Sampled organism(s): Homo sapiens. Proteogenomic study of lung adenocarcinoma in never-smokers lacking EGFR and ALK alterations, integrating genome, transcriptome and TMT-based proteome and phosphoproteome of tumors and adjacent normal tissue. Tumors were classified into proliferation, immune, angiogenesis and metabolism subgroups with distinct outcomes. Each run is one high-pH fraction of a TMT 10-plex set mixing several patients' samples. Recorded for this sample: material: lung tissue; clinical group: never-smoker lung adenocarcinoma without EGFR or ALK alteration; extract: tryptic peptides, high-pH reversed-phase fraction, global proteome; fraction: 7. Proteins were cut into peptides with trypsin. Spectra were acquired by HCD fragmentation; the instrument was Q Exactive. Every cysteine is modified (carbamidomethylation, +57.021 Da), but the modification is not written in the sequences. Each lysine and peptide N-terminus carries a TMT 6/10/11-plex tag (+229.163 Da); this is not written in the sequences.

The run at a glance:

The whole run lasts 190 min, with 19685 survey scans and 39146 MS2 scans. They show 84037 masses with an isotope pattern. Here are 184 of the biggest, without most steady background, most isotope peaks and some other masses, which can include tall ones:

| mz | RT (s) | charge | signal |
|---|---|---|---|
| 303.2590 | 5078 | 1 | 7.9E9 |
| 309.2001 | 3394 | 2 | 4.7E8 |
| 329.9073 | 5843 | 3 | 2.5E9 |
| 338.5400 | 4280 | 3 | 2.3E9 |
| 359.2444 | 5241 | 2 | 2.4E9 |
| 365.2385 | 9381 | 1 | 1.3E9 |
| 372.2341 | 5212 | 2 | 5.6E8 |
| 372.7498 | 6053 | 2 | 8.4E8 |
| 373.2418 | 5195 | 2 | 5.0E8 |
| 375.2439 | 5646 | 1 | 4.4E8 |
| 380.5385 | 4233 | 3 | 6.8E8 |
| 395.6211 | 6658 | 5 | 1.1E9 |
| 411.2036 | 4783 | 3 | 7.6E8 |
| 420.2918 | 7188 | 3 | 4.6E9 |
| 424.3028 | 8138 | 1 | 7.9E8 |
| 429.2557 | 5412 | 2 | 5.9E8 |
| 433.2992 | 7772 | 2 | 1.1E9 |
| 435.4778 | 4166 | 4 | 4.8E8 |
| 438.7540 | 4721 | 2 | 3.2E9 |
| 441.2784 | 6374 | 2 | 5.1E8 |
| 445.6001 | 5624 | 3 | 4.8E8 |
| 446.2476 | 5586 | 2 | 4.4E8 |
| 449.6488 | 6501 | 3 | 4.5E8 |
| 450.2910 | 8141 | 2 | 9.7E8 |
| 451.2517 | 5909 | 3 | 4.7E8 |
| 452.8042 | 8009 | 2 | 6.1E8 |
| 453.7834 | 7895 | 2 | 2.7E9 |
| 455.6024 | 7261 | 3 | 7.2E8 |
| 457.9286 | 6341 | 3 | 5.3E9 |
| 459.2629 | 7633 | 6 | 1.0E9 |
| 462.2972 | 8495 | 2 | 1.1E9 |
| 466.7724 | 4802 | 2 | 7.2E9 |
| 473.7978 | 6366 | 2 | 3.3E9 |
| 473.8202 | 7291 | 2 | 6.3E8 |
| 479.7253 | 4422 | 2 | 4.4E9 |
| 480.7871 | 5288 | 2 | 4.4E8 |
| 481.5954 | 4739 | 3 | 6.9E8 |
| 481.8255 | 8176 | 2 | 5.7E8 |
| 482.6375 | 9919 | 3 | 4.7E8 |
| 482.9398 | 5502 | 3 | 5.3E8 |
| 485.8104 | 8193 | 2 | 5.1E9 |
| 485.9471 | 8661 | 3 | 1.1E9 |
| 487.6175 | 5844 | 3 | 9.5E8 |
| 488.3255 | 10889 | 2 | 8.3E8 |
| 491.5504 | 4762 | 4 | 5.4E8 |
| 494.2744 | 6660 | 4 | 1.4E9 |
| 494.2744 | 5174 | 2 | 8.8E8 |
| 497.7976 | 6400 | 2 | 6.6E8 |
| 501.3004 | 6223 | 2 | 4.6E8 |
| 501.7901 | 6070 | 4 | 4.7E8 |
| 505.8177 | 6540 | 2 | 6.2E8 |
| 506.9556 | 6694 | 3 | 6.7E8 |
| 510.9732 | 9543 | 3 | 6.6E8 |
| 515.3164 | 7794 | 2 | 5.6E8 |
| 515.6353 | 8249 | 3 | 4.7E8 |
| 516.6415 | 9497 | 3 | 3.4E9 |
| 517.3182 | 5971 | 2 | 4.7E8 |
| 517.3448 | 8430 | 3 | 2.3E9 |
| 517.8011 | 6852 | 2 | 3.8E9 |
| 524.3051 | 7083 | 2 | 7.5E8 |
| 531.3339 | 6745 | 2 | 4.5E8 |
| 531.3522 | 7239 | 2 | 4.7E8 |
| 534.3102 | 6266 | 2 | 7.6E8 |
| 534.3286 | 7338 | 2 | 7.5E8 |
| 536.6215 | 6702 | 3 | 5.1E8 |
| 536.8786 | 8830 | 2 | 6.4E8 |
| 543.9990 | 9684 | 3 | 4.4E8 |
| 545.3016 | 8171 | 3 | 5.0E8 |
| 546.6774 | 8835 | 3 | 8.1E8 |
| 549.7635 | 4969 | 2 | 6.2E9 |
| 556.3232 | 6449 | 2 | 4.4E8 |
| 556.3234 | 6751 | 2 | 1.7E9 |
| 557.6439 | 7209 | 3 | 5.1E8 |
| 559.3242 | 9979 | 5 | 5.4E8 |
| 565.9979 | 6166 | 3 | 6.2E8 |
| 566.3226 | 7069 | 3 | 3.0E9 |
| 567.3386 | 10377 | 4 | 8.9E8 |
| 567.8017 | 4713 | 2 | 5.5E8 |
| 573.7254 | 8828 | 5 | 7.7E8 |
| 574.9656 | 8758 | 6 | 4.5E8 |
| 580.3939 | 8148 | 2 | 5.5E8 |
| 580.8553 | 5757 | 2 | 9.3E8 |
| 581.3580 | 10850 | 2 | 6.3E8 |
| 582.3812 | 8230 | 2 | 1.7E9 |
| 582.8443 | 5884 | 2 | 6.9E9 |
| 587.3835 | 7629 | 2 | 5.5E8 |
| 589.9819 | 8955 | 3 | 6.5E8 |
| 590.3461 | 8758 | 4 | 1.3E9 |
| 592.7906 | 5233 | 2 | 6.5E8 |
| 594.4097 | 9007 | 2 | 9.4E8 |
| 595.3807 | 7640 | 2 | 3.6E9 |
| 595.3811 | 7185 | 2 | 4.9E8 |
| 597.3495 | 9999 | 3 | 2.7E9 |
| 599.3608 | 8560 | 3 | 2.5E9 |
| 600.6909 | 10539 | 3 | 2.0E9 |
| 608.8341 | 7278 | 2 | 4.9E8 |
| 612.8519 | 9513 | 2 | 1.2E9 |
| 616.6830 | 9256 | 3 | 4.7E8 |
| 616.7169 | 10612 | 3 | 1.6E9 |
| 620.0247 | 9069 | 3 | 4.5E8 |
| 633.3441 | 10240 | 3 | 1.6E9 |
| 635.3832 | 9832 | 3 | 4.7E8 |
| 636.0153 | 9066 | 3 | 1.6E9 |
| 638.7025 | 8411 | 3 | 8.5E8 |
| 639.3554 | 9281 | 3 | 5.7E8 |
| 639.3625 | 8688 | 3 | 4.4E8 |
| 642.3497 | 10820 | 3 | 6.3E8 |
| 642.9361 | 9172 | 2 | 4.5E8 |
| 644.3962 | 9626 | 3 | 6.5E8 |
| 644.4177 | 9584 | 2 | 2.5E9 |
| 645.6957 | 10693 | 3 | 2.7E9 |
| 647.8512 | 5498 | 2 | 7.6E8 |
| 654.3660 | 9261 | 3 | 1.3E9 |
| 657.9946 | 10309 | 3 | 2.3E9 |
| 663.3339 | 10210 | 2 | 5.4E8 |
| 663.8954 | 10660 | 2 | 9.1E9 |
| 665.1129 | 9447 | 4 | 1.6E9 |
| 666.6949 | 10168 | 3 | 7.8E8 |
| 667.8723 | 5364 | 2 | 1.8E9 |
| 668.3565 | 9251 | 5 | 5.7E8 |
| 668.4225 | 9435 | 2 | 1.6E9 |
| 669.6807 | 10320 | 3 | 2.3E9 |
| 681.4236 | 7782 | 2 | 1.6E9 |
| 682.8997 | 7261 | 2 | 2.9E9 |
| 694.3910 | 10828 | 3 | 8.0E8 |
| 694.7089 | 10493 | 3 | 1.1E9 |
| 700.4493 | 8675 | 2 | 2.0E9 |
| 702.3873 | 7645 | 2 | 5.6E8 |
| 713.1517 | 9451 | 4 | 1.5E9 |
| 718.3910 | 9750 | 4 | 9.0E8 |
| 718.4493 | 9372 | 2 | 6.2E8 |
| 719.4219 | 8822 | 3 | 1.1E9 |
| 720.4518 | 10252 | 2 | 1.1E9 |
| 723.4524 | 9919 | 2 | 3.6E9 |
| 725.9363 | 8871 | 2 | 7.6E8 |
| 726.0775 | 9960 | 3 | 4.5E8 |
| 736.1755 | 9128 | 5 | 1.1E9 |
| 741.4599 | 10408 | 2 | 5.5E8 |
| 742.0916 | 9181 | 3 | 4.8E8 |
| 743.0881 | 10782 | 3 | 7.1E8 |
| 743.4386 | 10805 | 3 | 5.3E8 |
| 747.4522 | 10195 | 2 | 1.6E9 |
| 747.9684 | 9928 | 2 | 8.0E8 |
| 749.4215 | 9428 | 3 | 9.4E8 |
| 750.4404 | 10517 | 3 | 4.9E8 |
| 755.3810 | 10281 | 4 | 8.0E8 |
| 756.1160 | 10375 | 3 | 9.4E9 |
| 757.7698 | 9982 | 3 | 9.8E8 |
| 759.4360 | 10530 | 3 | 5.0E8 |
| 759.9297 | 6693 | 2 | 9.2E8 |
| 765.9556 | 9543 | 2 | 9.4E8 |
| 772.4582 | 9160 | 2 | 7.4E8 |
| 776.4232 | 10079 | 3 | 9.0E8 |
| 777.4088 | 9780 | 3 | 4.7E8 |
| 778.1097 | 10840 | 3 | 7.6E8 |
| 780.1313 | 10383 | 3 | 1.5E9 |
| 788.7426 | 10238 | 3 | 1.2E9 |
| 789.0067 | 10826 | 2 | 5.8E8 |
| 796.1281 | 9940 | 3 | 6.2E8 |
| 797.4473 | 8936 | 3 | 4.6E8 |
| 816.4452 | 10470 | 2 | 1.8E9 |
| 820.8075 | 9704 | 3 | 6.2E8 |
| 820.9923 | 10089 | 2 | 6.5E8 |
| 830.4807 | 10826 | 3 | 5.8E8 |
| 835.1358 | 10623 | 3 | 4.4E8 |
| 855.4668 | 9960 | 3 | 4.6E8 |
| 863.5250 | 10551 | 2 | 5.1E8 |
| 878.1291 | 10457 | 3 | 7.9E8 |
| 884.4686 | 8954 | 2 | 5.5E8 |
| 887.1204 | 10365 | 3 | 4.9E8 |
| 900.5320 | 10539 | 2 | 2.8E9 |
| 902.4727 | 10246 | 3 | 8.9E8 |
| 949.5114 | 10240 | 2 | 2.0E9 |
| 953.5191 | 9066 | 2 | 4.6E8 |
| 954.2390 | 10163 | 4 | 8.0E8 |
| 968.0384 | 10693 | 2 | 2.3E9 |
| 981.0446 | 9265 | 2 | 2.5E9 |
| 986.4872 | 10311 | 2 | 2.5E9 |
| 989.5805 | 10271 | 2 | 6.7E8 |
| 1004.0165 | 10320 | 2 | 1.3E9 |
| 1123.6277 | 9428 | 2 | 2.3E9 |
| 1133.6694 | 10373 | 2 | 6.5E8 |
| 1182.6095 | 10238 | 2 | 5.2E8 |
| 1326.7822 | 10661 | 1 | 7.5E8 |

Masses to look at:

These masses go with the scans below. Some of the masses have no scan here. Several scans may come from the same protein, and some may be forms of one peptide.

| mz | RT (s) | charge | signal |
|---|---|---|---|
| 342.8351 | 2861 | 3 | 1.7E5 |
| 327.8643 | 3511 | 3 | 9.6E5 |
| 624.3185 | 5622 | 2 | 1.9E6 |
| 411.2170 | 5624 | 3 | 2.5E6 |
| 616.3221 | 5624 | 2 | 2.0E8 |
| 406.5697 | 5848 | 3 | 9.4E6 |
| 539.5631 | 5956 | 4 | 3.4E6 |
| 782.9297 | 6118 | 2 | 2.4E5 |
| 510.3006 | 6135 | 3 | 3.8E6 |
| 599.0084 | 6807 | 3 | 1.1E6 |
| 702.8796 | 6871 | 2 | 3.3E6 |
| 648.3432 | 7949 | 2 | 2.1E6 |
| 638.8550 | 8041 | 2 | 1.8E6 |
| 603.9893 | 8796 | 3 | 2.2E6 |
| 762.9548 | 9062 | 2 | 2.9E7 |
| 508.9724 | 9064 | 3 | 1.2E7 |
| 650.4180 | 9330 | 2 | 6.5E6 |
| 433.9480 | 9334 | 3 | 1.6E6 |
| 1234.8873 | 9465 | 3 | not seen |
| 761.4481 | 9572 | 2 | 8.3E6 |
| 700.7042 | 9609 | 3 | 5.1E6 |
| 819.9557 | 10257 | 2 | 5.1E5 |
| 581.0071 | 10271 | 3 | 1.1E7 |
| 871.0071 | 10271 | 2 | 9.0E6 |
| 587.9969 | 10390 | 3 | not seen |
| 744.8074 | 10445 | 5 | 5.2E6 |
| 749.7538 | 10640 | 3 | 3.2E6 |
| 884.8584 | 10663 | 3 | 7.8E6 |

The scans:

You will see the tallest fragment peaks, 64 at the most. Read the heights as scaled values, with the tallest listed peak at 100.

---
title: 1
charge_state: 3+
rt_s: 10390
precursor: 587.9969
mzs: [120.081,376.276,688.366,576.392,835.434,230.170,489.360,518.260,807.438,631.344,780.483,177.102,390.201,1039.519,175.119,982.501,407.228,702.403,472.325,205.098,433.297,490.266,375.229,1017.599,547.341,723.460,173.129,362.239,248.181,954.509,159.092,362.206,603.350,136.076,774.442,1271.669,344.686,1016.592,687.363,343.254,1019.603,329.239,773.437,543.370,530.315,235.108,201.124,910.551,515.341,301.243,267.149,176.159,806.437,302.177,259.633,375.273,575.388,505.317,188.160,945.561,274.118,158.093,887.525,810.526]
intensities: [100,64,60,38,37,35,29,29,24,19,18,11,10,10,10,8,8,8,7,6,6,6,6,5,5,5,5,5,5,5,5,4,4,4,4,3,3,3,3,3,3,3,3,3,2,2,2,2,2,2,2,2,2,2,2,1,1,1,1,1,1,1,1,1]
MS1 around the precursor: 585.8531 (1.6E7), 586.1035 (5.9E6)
Peak assignments: 376.276 y1 +K, 489.360 y2 +I, 576.392 y3 +S, 723.460 y4 +F, 780.483 y5 +G, 390.201 b1 +C, 518.260 b2 +Q, 631.344 b3 +L, 688.366 b4 +G, 835.434 b5 +F, 982.501 b6 +F, 1039.519 b7 +G, 362.206 a1, 490.266 a2, 603.350 a3, 807.438 a5, 954.509 a6, 173.129 internal-SI-CO, 177.102 internal-GF-CO, 201.124 internal-SI, 205.098 internal-GF, 235.108 internal-FS, 120.081 imm(F), 230.170 tag ion
Peptide: CQLGFFGFSIK
Assignment confidence: 99%
Other candidates: none found
Protein: Laminin subunit gamma-3 (LAMC3, Q9Y6N6)

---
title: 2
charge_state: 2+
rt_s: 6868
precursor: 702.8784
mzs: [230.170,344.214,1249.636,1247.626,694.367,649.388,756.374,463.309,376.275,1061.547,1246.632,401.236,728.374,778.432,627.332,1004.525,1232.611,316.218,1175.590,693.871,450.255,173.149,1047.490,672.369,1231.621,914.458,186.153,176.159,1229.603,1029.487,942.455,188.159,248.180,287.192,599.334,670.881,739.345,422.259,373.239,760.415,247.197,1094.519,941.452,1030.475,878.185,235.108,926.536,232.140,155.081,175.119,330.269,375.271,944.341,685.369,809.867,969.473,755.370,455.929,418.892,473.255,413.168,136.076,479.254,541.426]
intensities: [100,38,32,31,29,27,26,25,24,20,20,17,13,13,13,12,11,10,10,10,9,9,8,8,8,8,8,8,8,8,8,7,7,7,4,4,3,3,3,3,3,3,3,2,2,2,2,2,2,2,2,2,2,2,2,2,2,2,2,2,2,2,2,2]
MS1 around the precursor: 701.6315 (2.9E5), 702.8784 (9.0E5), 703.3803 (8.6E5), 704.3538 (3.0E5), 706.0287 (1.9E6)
Peak assignments: 376.275 y1 +K, 463.309 y2 +S, 649.388 y3 +W, 778.432 y4 +Q[+0.9840], 1004.525 y6 +PE, 1061.547 y7 +G, 344.214 b1 +N, 401.236 b2 +G, 627.332 b4 +PE, 756.374 b5 +Q[+0.9840], 942.455 b6 +W, 1029.487 b7 +S, 760.415 y4-H2O, 739.345 b5-NH3, 316.218 a1, 373.239 a2, 599.334 a4, 728.374 a5, 914.458 a6, 693.871 parent-H2O^2, 694.367 parent-NH3^2, 155.081 internal-GP, 413.168 internal-GPEQ[+0.9840], 230.170 tag ion
Peptide: NGPEQ[+0.9840]WSK
Assignment confidence: 99%
Other candidates: none found
Protein: Carbonic anhydrase 1 (CA1, P00915)

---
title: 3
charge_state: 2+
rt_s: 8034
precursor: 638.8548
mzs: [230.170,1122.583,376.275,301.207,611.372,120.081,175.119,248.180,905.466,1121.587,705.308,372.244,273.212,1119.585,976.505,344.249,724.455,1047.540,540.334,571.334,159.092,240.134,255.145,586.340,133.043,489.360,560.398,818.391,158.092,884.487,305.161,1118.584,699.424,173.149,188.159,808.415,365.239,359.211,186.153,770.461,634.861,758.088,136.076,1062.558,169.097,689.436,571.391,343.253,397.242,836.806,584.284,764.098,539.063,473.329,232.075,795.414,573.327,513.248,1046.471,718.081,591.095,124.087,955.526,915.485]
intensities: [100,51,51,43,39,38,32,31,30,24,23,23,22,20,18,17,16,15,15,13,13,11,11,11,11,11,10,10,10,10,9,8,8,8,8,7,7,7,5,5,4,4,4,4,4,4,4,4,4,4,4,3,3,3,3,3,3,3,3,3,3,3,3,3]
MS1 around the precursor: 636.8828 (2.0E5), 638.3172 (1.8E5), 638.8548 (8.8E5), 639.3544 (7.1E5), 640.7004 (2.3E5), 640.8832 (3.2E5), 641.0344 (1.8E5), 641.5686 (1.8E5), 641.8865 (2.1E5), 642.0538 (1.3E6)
Peak assignments: 175.119 y1 +R, 808.415 y7, 905.466 y8 +P, 976.505 y9 +A, 301.207 b1 +A, 372.244 b2 +A, 540.334 b4 +PA, 611.372 b5 +A, 724.455 b6 +L, 884.487 b7 +C, 955.526 b8 +A, 158.092 y1-NH3, 305.161 y2-NH3, 273.212 a1, 344.249 a2, 240.134 internal-APA, 513.248 internal-PAALC, 584.284 internal-PAALCA, 120.081 imm(F), 133.043 imm(C(cam)), 230.170 tag ion
Peptide: AAPAALCAFR
Assignment confidence: 99%
Other candidates: none found
Protein: Plexin-D1 (PLXND1, Q9Y4D7)

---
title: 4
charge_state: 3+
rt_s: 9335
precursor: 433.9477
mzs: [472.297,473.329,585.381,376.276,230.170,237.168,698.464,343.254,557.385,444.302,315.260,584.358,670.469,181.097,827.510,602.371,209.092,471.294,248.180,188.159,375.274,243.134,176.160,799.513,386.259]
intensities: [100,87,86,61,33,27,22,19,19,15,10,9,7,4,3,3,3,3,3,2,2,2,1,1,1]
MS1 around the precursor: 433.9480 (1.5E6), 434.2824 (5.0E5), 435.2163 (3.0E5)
Peak assignments: 376.276 y1 +K, 473.329 y2 +P, 237.168 y2^2, 602.371 y3 +E, 343.254 b1 +L, 472.297 b2 +E, 585.381 b3 +L, 698.464 b4 +L, 827.510 b5 +E, 584.358 y3-H2O, 315.260 a1, 444.302 a2, 557.385 a3, 670.469 a4, 799.513 a5, 243.134 internal-EL, 230.170 tag ion
Peptide: LELLEPK
Assignment confidence: 99%
Other candidates: none found
Protein: Vam6/Vps39-like protein (VPS39, Q96JC1)

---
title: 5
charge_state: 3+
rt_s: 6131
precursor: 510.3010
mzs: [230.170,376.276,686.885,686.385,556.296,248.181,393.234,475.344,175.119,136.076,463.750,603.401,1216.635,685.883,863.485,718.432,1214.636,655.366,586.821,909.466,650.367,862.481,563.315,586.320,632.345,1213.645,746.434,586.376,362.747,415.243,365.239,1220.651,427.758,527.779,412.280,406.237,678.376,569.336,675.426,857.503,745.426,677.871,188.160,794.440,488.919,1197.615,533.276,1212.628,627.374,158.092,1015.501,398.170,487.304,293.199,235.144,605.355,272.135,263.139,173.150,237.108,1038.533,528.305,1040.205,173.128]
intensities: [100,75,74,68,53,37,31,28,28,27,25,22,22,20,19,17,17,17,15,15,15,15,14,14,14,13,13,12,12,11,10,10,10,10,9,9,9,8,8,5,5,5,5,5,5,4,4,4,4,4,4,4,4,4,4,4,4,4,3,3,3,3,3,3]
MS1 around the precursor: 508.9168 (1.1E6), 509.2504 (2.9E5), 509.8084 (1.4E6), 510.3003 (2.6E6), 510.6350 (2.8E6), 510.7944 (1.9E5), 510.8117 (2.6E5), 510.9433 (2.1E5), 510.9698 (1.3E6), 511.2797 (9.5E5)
Peak assignments: 376.276 y1 +K, 475.344 y2 +V, 603.401 y3 +Q, 718.432 y4 +D, 487.304 y6^2 +VR, 393.234 b1 +Y, 556.296 b2 +Y, 655.366 b3 +V, 406.237 b4^2 +R, 463.750 b5^2 +D, 527.779 b6^2 +Q, 586.376 y3-NH3, 857.503 y5-NH3, 794.440 b4-NH3, 909.466 b5-NH3, 365.239 a1, 528.305 a2, 627.374 a3, 136.076 imm(Y), 230.170 tag ion
Peptide: YYVRDQVK
Assignment confidence: 99%
Other candidates: none found
Protein: SEC14-like protein 2 (SEC14L2, O76054)

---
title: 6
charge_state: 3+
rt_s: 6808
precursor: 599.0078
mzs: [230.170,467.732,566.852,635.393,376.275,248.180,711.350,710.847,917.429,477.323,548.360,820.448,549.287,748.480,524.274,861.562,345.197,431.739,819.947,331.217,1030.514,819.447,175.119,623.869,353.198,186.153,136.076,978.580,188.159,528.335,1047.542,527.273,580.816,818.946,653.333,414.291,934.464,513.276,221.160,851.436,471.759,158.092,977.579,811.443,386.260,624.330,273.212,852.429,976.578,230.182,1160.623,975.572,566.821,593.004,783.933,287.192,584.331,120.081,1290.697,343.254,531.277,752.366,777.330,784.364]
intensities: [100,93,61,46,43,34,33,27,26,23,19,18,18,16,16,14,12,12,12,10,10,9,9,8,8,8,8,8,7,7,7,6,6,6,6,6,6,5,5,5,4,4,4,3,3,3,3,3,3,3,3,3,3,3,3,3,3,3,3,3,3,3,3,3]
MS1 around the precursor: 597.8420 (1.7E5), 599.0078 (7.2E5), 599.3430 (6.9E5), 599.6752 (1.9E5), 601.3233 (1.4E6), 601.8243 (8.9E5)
Peak assignments: 376.275 y1 +K, 477.323 y2 +T, 548.360 y3 +A, 635.393 y4 +S, 748.480 y5 +I, 861.562 y6 +L, 976.578 y7 +D, 623.869 y9^2 +RN, 331.217 b1 +T, 549.287 b2 +W[+31.9898], 353.198 b3^2 +R, 934.464 b5 +ND, 467.732 b5^2, 1047.542 b6 +L, 524.274 b6^2, 1160.623 b7 +I, 580.816 b7^2, 624.330 b8^2 +S, 531.277 b2-H2O, 917.429 b5-NH3, 1030.514 b6-NH3, 593.004 parent-H2O^3, 230.170 tag ion, 977.579 y7 M+1
Peptide: TW[+31.9898]RNDLISATK
Assignment confidence: 90%
Other candidates: none found
Protein: Inter-alpha-trypsin inhibitor heavy chain H2 (ITIH2, P19823)

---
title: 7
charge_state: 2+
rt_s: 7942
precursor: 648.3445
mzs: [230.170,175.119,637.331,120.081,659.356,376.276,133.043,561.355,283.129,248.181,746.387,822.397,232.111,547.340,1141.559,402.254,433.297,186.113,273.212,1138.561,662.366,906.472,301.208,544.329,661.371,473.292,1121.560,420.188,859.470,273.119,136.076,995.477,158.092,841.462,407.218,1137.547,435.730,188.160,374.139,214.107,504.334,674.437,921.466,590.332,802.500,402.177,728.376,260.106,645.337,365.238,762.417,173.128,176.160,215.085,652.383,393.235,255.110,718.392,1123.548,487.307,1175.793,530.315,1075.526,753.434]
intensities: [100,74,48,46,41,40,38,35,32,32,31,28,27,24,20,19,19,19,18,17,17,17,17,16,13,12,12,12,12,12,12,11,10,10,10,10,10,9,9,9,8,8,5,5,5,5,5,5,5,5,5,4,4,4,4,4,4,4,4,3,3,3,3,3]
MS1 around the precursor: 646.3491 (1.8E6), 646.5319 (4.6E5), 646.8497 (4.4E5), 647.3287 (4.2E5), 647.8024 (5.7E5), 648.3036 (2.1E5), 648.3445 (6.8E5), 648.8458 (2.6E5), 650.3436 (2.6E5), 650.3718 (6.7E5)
Peak assignments: 175.119 y1 +R, 637.331 y5, 995.477 y9, 301.208 b1 +A, 402.254 b2 +T, 473.292 b3 +A, 544.329 b4 +A, 659.356 b5 +D, 746.387 b6 +S, 859.470 b7 +L, 1121.560 b9 +FD, 158.092 y1-NH3, 273.119 y2-NH3, 420.188 y3-NH3, 728.376 b6-H2O, 841.462 b7-H2O, 273.212 a1, 718.392 a6, 120.081 imm(F), 230.170 tag ion
Peptide: ATAADSLFDR
Assignment confidence: 99%
Other candidates: none found
Protein: DENN domain-containing protein 4C (DENND4C, Q5VZ89)

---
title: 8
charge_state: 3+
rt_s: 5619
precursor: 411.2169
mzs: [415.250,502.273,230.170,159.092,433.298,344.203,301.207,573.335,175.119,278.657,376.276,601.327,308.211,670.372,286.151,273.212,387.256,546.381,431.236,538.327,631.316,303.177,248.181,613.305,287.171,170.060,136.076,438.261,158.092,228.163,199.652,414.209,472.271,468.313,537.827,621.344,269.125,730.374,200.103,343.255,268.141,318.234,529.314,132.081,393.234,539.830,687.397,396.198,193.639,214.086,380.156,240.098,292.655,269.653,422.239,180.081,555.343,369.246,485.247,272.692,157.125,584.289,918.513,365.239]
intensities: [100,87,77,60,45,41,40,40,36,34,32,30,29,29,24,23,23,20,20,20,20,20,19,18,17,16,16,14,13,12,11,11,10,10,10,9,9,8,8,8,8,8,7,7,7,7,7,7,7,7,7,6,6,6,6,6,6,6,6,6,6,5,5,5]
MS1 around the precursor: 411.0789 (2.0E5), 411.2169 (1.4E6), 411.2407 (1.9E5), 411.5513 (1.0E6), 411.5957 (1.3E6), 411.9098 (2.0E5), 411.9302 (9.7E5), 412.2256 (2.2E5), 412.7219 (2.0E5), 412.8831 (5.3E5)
Peak assignments: 175.119 y1 +R, 303.177 y2 +Q, 431.236 y3 +Q, 502.273 y4 +A, 631.316 y5 +E, 301.207 b1 +A, 415.250 b2 +N, 601.327 b3 +W, 730.374 b4 +E, 158.092 y1-NH3, 286.151 y2-NH3, 414.209 y3-NH3, 485.247 y4-NH3, 613.305 y5-H2O, 273.212 a1, 387.256 a2, 573.335 a3, 200.103 internal-AQ, 159.092 imm(W), 230.170 tag ion
Peptide: ANWEAQQR
Assignment confidence: 99%
Other candidates: none found
Protein: Septin-7 (SEPTIN7, Q16181)

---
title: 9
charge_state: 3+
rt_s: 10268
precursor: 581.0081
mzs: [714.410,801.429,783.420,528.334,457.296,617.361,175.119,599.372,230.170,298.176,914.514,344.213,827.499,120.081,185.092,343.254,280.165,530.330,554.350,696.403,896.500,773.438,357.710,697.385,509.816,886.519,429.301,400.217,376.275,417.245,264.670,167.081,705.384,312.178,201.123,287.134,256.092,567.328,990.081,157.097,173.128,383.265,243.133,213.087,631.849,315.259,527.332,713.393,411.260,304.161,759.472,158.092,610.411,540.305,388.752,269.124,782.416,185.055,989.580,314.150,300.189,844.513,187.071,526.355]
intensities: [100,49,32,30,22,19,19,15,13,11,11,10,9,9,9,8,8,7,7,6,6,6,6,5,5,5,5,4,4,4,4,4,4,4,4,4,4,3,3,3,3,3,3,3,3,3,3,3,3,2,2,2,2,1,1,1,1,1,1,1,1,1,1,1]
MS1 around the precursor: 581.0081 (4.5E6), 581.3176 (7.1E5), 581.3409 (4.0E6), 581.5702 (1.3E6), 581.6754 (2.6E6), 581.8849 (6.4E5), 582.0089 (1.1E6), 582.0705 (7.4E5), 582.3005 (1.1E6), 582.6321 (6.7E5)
Peak assignments: 175.119 y1 +R, 304.161 y2 +E, 417.245 y3 +L, 530.330 y4 +L, 617.361 y5 +S, 357.710 y6^2 +P, 827.499 y7 +L, 344.213 b1 +N, 457.296 b2 +L, 528.334 b3 +A, 599.372 b4 +A, 801.429 b6 +DS, 914.514 b7 +L, 158.092 y1-NH3, 287.134 y2-NH3, 400.217 y3-NH3, 696.403 y6-H2O, 783.420 b6-H2O, 896.500 b7-H2O, 429.301 a2, 773.438 a6, 886.519 a7, 157.097 internal-PS-CO, 167.081 internal-PS-H2O, 173.128 internal-SL-CO, 185.092 internal-PS, 187.071 internal-AD, 201.123 internal-SL, 243.133 internal-LE, 280.165 internal-LPS-H2O, 298.176 internal-LPS, 411.260 internal-SLLP, 540.305 internal-PSLLE, 230.170 tag ion
Peptide: NLAADSLLPSLLER
Assignment confidence: 99%
Other candidates: none found
Protein: Dedicator of cytokinesis protein 6 (DOCK6, Q96HP0)

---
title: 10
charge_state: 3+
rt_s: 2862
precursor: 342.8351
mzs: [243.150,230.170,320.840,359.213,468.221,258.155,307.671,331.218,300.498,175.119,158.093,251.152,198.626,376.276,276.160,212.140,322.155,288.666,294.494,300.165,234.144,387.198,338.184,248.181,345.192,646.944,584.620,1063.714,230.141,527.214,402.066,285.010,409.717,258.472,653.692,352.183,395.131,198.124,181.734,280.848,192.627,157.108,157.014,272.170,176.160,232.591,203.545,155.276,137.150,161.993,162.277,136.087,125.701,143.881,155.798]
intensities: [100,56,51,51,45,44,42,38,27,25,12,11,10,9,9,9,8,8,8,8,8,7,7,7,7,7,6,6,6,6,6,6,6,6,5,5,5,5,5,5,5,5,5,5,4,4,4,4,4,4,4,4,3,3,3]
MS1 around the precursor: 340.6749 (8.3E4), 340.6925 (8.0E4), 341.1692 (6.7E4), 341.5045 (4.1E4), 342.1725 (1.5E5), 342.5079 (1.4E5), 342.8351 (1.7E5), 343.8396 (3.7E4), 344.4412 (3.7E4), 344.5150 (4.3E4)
Peak assignments: none
Peptide: no confident match

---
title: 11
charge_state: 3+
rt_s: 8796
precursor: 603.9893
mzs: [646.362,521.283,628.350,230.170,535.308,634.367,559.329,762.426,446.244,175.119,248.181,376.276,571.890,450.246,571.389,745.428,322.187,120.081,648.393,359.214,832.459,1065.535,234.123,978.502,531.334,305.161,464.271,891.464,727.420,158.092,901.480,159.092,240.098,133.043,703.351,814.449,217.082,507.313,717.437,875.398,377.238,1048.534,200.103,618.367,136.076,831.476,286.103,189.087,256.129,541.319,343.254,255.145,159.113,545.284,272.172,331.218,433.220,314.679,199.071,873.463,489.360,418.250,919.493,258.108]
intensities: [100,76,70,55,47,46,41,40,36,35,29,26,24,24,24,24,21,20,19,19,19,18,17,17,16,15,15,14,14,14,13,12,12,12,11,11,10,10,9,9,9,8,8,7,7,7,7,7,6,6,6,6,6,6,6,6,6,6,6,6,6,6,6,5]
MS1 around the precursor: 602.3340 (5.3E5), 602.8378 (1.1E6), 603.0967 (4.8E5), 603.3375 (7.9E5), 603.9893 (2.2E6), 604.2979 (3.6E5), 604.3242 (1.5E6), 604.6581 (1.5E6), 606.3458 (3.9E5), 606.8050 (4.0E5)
Peak assignments: 175.119 y1 +R, 322.187 y2 +F, 450.246 y3 +Q, 521.283 y4 +A, 634.367 y5 +L, 762.426 y6 +Q, 891.464 y7 +E, 978.502 y8 +S, 1065.535 y9 +S, 359.214 b1 +E, 446.244 b2 +S, 559.329 b3 +I, 646.362 b4 +S, 745.428 b5 +V, 832.459 b6 +S, 919.493 b7 +S, 1048.534 b8 +E, 158.092 y1-NH3, 305.161 y2-NH3, 433.220 y3-NH3, 873.463 y7-H2O, 541.319 b3-H2O, 628.350 b4-H2O, 727.420 b5-H2O, 814.449 b6-H2O, 901.480 b7-H2O, 331.218 a1, 418.250 a2, 531.334 a3, 618.367 a4, 717.437 a5, 189.087 internal-SE-CO, 199.071 internal-SE-H2O, 200.103 internal-AQ, 217.082 internal-SE, 240.098 internal-EQ-H2O, 258.108 internal-EQ, 120.081 imm(F), 230.170 tag ion
Peptide: ESISVSSEQLAQFR
Assignment confidence: 99%
Other candidates: none found
Protein: Carbonic anhydrase 1 (CA1, P00915)
Apparently also in the isolation window: FSAICQGDGTWSPR (3+, m/z 604.30): 272.172 y2, 464.271 b2, 535.308 b3, 545.284 y4, 648.393 b4, 703.351 y6, 875.398 y8

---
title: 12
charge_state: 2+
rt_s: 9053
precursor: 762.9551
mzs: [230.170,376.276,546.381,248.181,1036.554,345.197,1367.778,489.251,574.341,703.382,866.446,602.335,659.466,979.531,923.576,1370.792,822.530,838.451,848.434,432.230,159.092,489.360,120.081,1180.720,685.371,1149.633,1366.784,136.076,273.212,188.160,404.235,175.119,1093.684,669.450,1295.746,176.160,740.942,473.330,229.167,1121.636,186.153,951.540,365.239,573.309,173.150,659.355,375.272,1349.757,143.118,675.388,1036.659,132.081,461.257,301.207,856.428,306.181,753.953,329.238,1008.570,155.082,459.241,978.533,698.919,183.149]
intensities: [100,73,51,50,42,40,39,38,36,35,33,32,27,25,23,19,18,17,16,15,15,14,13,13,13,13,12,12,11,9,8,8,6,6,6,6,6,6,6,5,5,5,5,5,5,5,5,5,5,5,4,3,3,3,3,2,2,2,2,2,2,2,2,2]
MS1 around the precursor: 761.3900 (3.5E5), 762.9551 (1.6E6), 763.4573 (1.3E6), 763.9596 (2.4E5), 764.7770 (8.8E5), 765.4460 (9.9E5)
Peak assignments: 376.276 y1 +K, 489.360 y2 +I, 546.381 y3 +G, 659.466 y4 +L, 822.530 y5 +Y, 923.576 y6 +T, 1036.659 y7 +I, 1093.684 y8 +G, 1180.720 y9 +S, 345.197 b1 +D, 432.230 b2 +S, 489.251 b3 +G, 602.335 b4 +I, 703.382 b5 +T, 866.446 b6 +Y, 979.531 b7 +L, 1036.554 b8 +G, 1149.633 b9 +I, 685.371 b5-H2O, 848.434 b6-H2O, 404.235 a2, 461.257 a3, 574.341 a4, 675.388 a5, 838.451 a6, 951.540 a7, 1121.636 a9, 753.953 parent-H2O^2, 136.076 imm(Y), 230.170 tag ion
Peptide: DSGITYLGIK
Assignment confidence: 99%
Other candidates: none found
Protein: Dual specificity protein phosphatase 3 (DUSP3, P51452)

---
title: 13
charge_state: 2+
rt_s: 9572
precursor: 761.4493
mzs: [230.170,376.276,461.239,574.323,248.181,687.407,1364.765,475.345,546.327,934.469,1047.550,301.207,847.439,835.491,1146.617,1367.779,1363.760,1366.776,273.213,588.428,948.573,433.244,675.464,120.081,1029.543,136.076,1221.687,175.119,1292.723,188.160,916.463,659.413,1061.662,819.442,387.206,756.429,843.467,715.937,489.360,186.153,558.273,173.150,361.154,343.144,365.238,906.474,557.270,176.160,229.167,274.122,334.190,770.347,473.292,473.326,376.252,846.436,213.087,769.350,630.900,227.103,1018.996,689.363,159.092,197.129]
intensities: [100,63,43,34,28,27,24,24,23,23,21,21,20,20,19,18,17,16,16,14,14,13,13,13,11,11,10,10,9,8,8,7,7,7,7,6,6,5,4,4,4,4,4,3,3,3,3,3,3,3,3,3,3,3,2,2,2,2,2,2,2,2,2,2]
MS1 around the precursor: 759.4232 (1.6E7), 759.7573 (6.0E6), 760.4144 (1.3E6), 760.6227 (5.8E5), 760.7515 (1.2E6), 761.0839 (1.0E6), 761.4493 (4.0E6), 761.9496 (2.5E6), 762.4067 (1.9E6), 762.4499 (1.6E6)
Peak assignments: 376.276 y1 +K, 475.345 y2 +V, 588.428 y3 +L, 675.464 y4 +S, 835.491 y5 +C, 948.573 y6 +L, 1061.662 y7 +L, 1221.687 y8 +C, 301.207 b1 +A, 461.239 b2 +C, 574.323 b3 +L, 687.407 b4 +L, 847.439 b5 +C, 934.469 b6 +S, 1047.550 b7 +L, 1146.617 b8 +V, 916.463 b6-H2O, 1029.543 b7-H2O, 273.213 a1, 433.244 a2, 546.327 a3, 659.413 a4, 819.442 a5, 906.474 a6, 274.122 internal-CL, 343.144 internal-LCS-H2O, 361.154 internal-LCS, 387.206 internal-CLL, 230.170 tag ion
Peptide: ACLLCSLVK
Assignment confidence: 99%
Other candidates: none found
Protein: Transcription elongation factor SPT4 (SUPT4H1, P63272)

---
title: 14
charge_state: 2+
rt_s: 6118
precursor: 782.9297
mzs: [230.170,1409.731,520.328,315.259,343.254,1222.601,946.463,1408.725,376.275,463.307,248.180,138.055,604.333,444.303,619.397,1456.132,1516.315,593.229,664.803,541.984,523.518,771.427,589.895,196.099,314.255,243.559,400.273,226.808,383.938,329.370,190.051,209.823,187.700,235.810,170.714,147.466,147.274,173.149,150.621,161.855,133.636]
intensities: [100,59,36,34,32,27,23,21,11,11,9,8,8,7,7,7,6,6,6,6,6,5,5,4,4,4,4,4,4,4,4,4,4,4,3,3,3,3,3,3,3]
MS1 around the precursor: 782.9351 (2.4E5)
Peak assignments: none
Peptide: not identified

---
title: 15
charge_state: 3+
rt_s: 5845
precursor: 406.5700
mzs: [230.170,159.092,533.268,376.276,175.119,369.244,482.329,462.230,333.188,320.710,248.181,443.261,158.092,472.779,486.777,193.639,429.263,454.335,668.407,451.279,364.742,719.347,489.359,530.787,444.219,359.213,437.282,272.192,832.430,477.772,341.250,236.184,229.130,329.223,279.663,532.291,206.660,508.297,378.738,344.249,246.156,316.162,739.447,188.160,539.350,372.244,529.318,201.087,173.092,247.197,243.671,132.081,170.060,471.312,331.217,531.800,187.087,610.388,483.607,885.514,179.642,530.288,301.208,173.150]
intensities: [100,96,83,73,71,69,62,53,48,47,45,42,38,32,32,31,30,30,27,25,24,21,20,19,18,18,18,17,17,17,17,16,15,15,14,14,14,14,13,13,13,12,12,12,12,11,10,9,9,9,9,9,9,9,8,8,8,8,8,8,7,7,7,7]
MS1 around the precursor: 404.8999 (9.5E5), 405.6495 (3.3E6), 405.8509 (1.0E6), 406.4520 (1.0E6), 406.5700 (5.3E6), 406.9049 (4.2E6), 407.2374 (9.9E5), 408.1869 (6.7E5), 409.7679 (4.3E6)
Peak assignments: 175.119 y1 +R, 246.156 y2 +A, 333.188 y3 +S, 462.230 y4 +E, 533.268 y5 +A, 719.347 y6 +W, 832.430 y7 +L, 193.639 b1^2 +R, 378.738 b4^2 +LWA, 885.514 b5 +E, 443.261 b5^2, 486.777 b6^2 +S, 158.092 y1-NH3, 229.130 y2-NH3, 316.162 y3-NH3, 444.219 y4-H2O, 482.329 b2-NH3, 668.407 b3-NH3, 739.447 b4-NH3, 477.772 b6-H2O^2, 173.092 internal-AE-CO, 201.087 internal-AE, 159.092 imm(W), 230.170 tag ion
Peptide: RLWAESAR
Assignment confidence: 99%
Other candidates: none found
Protein: Retinol dehydrogenase 13 (RDH13, Q8NBN7)

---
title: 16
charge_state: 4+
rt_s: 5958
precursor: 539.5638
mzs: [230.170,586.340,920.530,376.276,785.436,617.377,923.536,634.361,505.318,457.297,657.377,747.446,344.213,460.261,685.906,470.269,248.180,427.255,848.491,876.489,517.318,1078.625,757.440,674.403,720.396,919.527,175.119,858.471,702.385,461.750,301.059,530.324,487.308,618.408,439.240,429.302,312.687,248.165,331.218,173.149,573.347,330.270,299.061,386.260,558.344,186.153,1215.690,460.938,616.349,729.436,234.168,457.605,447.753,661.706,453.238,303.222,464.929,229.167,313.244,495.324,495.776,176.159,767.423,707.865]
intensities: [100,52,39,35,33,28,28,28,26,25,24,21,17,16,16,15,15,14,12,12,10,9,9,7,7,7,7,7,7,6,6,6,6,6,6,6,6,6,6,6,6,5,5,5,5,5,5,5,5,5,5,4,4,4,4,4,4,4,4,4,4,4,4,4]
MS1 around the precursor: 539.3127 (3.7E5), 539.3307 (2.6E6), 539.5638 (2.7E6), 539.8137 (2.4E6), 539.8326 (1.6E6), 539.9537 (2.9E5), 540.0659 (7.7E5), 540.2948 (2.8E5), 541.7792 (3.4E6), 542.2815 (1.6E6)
Peak assignments: 376.276 y1 +K, 505.318 y2 +E, 634.361 y3 +E, 747.446 y4 +L, 876.489 y5 +E, 617.377 y6^2 +K, 685.906 y7^2 +H, 457.605 y7^3, 344.213 b1 +N, 457.297 b2 +L, 586.340 b3 +E, 657.377 b4 +A, 785.436 b5 +Q, 461.750 b6^2 +H, 427.255 b7^3 +K, 470.269 b8^3 +E, 487.308 y2-H2O, 616.349 y3-H2O, 729.436 y4-H2O, 858.471 y5-H2O, 767.423 b5-H2O, 453.238 b6-NH3^2, 429.302 a2, 558.344 a3, 757.440 a5, 495.324 internal-HK, 230.170 tag ion
Peptide: NLEAQHKELEEK
Assignment confidence: 99%
Other candidates: none found
Protein: Septin-7 (SEPTIN7, Q16181)

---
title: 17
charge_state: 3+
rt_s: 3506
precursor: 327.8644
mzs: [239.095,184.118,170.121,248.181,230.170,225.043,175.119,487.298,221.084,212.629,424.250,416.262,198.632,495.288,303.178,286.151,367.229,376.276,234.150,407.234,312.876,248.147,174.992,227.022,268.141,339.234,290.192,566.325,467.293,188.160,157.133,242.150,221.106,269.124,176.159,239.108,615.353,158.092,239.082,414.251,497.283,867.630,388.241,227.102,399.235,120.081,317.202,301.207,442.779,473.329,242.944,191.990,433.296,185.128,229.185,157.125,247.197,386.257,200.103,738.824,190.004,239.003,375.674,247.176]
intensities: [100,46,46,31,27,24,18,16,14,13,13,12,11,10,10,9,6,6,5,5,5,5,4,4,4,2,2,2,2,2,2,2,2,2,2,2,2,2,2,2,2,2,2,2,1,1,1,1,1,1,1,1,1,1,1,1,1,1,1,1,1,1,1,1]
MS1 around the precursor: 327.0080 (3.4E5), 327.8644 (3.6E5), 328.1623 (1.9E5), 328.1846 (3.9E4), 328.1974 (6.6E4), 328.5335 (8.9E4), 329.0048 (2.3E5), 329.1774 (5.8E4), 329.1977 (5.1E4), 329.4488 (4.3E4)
Peak assignments: 175.119 y1 +R, 303.178 y2 +Q, 416.262 y3 +L, 487.298 y4 +A, 615.353 y6 +GA, 367.229 b1 +H, 184.118 b1^2, 424.250 b2 +G, 212.629 b2^2, 495.288 b3 +A, 248.147 b3^2, 566.325 b4 +A, 158.092 y1-NH3, 286.151 y2-NH3, 399.235 y3-NH3, 339.234 a1, 467.293 a3, 200.103 internal-GAA, 230.170 tag ion
Peptide: HGAALQR
Assignment confidence: 99%
Other candidates: none found
Protein: Oxysterol-binding protein 2 (OSBP2, Q969R2)

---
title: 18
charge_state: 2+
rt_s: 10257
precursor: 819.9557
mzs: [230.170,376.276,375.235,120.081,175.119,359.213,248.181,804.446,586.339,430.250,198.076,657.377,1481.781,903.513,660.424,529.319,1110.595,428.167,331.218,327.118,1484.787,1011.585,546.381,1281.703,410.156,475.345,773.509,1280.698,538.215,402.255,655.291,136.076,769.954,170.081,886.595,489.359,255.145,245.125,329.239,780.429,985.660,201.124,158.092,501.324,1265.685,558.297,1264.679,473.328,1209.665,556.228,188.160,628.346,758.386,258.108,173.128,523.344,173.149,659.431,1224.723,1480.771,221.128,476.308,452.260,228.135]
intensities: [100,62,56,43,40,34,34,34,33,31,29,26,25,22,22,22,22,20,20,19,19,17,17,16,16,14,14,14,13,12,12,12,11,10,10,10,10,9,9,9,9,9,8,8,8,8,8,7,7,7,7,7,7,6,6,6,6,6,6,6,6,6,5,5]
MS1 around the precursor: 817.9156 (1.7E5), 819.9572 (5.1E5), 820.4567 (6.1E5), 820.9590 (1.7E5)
Peak assignments: 175.119 y1 +R, 375.235 y3 +IS, 1110.595 y10, 1209.665 y11 +V, 1280.698 y12 +A, 359.213 b1 +E, 430.250 b2 +A, 529.319 b3 +V, 586.339 b4 +G, 657.377 b5 +A, 804.446 b6 +F, 903.513 b7 +V, 1264.679 b10 +VFD, 158.092 y1-NH3, 245.125 y2-NH3, 331.218 a1, 402.255 a2, 501.324 a3, 173.128 internal-IS-CO, 201.124 internal-IS, 228.135 internal-AVG, 120.081 imm(F), 230.170 tag ion, 1265.685 b10 M+1, 1281.703 y12 M+1
Peptide: EAVGAFVVFDISR
Assignment confidence: 99%
Other candidates: none found
Protein: Ras-related protein Rab-32 (RAB32, Q13637)

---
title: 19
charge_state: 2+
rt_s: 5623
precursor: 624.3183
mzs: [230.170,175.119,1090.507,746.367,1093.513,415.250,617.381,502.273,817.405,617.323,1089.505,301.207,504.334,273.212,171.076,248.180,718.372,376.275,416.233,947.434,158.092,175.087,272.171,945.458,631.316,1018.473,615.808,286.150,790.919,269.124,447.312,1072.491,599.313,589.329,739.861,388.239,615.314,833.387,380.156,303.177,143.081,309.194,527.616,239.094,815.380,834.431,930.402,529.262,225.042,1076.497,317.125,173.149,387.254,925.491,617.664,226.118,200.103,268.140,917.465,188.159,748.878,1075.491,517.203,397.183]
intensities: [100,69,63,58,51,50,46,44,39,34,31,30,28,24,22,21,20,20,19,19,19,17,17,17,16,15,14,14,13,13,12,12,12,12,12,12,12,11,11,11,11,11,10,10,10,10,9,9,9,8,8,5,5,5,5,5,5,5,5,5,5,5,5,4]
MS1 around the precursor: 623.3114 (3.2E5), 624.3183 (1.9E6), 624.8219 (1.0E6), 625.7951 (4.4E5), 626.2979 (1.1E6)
Relative to scan 8, the neutral mass is about 15.99 Da heavier. The peaks in common include scan 8's b1, b2, y1, y2, y4 and y5. Shifted by that mass: that scan's b3 to 617.323, b4 to 746.367.
Peak assignments: 175.119 y1 +R, 303.177 y2 +Q, 502.273 y4 +AQ, 631.316 y5 +E, 833.387 y6 +W[+15.9949], 947.434 y7 +N, 301.207 b1 +A, 415.250 b2 +N, 617.323 b3 +W[+15.9949], 746.367 b4 +E, 817.405 b5 +A, 945.458 b6 +Q, 158.092 y1-NH3, 286.150 y2-NH3, 815.380 y6-H2O, 930.402 y7-NH3, 599.313 b3-H2O, 273.212 a1, 387.254 a2, 589.329 a3, 718.372 a4, 917.465 a6, 615.314 parent-H2O^2, 615.808 parent-NH3^2, 200.103 internal-AQ, 317.125 internal-NW[+15.9949], 517.203 internal-NW[+15.9949]EA, 230.170 tag ion
Peptide: ANW[+15.9949]EAQQR
Assignment confidence: 90%
Other candidates: none found
Protein: Septin-7 (SEPTIN7, Q16181)

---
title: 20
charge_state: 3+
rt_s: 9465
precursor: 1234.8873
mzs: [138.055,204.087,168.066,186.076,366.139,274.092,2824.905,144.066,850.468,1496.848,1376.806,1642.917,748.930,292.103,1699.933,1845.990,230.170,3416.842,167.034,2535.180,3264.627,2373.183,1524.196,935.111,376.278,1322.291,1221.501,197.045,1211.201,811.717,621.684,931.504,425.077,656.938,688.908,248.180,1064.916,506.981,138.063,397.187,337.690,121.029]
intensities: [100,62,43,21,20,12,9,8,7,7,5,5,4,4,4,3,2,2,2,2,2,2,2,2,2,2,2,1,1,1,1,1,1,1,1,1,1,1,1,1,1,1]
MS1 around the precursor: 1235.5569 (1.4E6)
Peak assignments: none
Peptide: no reliable match

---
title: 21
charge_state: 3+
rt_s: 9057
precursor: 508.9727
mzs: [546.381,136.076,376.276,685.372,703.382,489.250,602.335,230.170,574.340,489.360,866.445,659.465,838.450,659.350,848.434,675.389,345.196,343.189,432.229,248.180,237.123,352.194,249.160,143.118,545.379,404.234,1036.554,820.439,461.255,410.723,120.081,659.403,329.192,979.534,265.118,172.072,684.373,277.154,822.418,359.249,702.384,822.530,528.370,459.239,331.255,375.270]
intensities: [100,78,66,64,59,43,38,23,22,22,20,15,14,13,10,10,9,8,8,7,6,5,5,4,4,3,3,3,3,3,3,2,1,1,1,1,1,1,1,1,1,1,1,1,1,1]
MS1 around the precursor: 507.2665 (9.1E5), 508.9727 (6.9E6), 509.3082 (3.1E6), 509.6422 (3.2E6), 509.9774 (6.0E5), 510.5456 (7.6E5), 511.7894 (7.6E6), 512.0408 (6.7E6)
The same neutral mass as scan 12, in a different charge state and at about the same time. The peaks in common include that scan's b6, b7, b8, y1, y2, y3, y4 and y5.
Peak assignments: 376.276 y1 +K, 489.360 y2 +I, 546.381 y3 +G, 659.465 y4 +L, 822.530 y5 +Y, 345.196 b1 +D, 432.229 b2 +S, 489.250 b3 +G, 602.335 b4 +I, 703.382 b5 +T, 866.445 b6 +Y, 979.534 b7 +L, 1036.554 b8 +G, 359.249 y1-NH3, 528.370 y3-H2O, 685.372 b5-H2O, 848.434 b6-H2O, 404.234 a2, 461.255 a3, 574.340 a4, 675.389 a5, 838.450 a6, 237.123 internal-TY-CO, 249.160 internal-YL-CO, 265.118 internal-TY, 277.154 internal-YL, 136.076 imm(Y), 230.170 tag ion
Peptide: DSGITYLGIK
Assignment confidence: 99%
Other candidates: none found
Protein: Dual specificity protein phosphatase 3 (DUSP3, P51452)

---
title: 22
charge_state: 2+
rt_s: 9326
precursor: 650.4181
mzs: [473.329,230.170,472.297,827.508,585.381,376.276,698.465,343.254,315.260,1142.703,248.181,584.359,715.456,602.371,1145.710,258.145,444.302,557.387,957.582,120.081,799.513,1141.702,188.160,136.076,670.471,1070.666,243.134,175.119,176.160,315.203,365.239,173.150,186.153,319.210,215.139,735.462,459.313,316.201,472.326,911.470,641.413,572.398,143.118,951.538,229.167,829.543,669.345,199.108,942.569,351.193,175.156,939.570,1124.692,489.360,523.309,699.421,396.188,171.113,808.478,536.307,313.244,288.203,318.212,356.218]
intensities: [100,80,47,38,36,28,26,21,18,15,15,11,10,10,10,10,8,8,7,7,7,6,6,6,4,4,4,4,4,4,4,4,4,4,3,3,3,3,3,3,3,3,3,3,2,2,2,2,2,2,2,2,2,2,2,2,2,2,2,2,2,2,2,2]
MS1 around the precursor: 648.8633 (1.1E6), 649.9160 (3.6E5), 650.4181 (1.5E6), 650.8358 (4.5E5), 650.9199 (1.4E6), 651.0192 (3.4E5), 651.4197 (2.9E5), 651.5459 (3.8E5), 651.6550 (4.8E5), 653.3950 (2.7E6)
Same neutral mass as scan 4, at another charge and at about the same time. The peaks in common include scan 4's b1, b2, b3, b4, b5, y1, y2 and y3.
Peak assignments: 376.276 y1 +K, 473.329 y2 +P, 602.371 y3 +E, 715.456 y4 +L, 957.582 y6 +EL, 343.254 b1 +L, 472.297 b2 +E, 585.381 b3 +L, 698.465 b4 +L, 827.508 b5 +E, 584.359 y3-H2O, 939.570 y6-H2O, 315.260 a1, 444.302 a2, 557.387 a3, 670.471 a4, 799.513 a5, 641.413 parent-H2O^2, 215.139 internal-EL-CO, 243.134 internal-EL, 356.218 internal-ELL, 230.170 tag ion
Peptide: LELLEPK
Assignment confidence: 99%
Other candidates: none found
Protein: Vam6/Vps39-like protein (VPS39, Q96JC1)

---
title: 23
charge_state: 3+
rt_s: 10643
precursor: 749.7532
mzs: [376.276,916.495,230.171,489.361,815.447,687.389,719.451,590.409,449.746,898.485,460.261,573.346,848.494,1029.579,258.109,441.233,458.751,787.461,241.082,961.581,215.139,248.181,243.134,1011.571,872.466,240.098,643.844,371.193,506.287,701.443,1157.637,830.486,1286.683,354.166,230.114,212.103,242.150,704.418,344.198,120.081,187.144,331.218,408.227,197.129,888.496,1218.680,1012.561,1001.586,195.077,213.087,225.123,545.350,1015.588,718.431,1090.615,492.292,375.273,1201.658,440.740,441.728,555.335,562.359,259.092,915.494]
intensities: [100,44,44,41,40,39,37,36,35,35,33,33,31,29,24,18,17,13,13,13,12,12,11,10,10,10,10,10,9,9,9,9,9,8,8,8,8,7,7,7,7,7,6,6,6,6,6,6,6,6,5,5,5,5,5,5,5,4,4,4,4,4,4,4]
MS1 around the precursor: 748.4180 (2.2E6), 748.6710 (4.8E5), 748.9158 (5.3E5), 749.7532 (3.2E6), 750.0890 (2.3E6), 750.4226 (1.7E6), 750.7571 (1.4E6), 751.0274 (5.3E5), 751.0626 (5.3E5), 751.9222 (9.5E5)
Peak assignments: 376.276 y1 +K, 489.361 y2 +L, 590.409 y3 +T, 719.451 y4 +E, 848.494 y5 +E, 961.581 y6 +L, 1090.615 y7 +E, 1218.680 y8 +Q, 331.218 b1 +T, 460.261 b2 +E, 573.346 b3 +L, 687.389 b4 +N, 815.447 b5 +Q, 916.495 b6 +T, 1029.579 b7 +I, 1157.637 b8 +Q, 1286.683 b9 +E, 701.443 y4-H2O, 830.486 y5-H2O, 1201.658 y8-NH3, 555.335 b3-H2O, 898.485 b6-H2O, 1011.571 b7-H2O, 1012.561 b7-NH3, 545.350 a3, 888.496 a6, 1001.586 a7, 187.144 internal-TI-CO, 197.129 internal-TI-H2O, 212.103 internal-QT-H2O, 215.139 internal-TI, 225.123 internal-EL-H2O, 230.114 internal-QT, 240.098 internal-QE-H2O, 241.082 internal-EE-H2O, 242.150 internal-IQ, 243.134 internal-EL, 258.109 internal-QE, 259.092 internal-EE, 371.193 internal-IQE, 230.171 tag ion
Peptide: TELNQTIQELEETLK
Assignment confidence: 99%
Other candidates: none found
Protein: Homer protein homolog 1 (HOMER1, Q86YM7)

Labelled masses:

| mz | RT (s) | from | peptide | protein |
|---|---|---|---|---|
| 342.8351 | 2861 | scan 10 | unknown | - |
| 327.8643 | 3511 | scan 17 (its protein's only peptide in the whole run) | HGAALQR | OSBP2 (rests on one peptide) |
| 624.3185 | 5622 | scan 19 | ANW[+15.9949]EAQQR | SEPTIN7 |
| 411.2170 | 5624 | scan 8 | ANWEAQQR | SEPTIN7 |
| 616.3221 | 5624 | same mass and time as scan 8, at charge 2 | ANWEAQQR | SEPTIN7 |
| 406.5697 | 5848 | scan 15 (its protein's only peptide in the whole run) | RLWAESAR | RDH13 (rests on one peptide) |
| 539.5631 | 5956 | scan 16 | NLEAQHKELEEK | SEPTIN7 |
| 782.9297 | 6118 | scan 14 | unknown | - |
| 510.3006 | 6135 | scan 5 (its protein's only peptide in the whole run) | YYVRDQVK | SEC14L2 (rests on one peptide) |
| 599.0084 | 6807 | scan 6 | TW[+31.9898]RNDLISATK | ITIH2 |
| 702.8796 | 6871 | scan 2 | NGPEQ[+0.9840]WSK | CA1 |
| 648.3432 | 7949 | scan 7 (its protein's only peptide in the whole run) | ATAADSLFDR | DENND4C (rests on one peptide) |
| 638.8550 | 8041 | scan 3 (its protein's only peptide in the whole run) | AAPAALCAFR | PLXND1 (rests on one peptide) |
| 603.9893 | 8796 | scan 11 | ESISVSSEQLAQFR | CA1 |
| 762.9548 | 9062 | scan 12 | DSGITYLGIK | DUSP3 |
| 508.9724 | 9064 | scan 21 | DSGITYLGIK | DUSP3 |
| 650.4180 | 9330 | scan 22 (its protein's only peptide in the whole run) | LELLEPK | VPS39 (rests on one peptide) |
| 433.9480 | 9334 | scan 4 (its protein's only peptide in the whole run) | LELLEPK | VPS39 (rests on one peptide) |
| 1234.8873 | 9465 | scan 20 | unknown | - |
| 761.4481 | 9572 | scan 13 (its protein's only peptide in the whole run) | ACLLCSLVK | SUPT4H1 (rests on one peptide) |
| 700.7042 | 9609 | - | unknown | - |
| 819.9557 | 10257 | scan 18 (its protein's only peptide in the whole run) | EAVGAFVVFDISR | RAB32 (rests on one peptide) |
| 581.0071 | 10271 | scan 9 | NLAADSLLPSLLER | DOCK6 |
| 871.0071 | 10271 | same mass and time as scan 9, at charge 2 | NLAADSLLPSLLER | DOCK6 |
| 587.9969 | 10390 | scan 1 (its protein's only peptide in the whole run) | CQLGFFGFSIK | LAMC3 (rests on one peptide) |
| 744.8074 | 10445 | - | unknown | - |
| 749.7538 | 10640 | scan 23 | TELNQTIQELEETLK | HOMER1 |
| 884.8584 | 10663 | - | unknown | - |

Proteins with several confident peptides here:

- Scans 2 and 11: 2 peptides of Carbonic anhydrase 1 (CA1, P00915). These scans cover residues 12-19 and 215-228 of its 261 residues.
- Scans 8, 16 and 19: 2 peptides of Septin-7 (SEPTIN7, Q16181). These scans cover residues 389-400 and 409-416 of its 437 residues.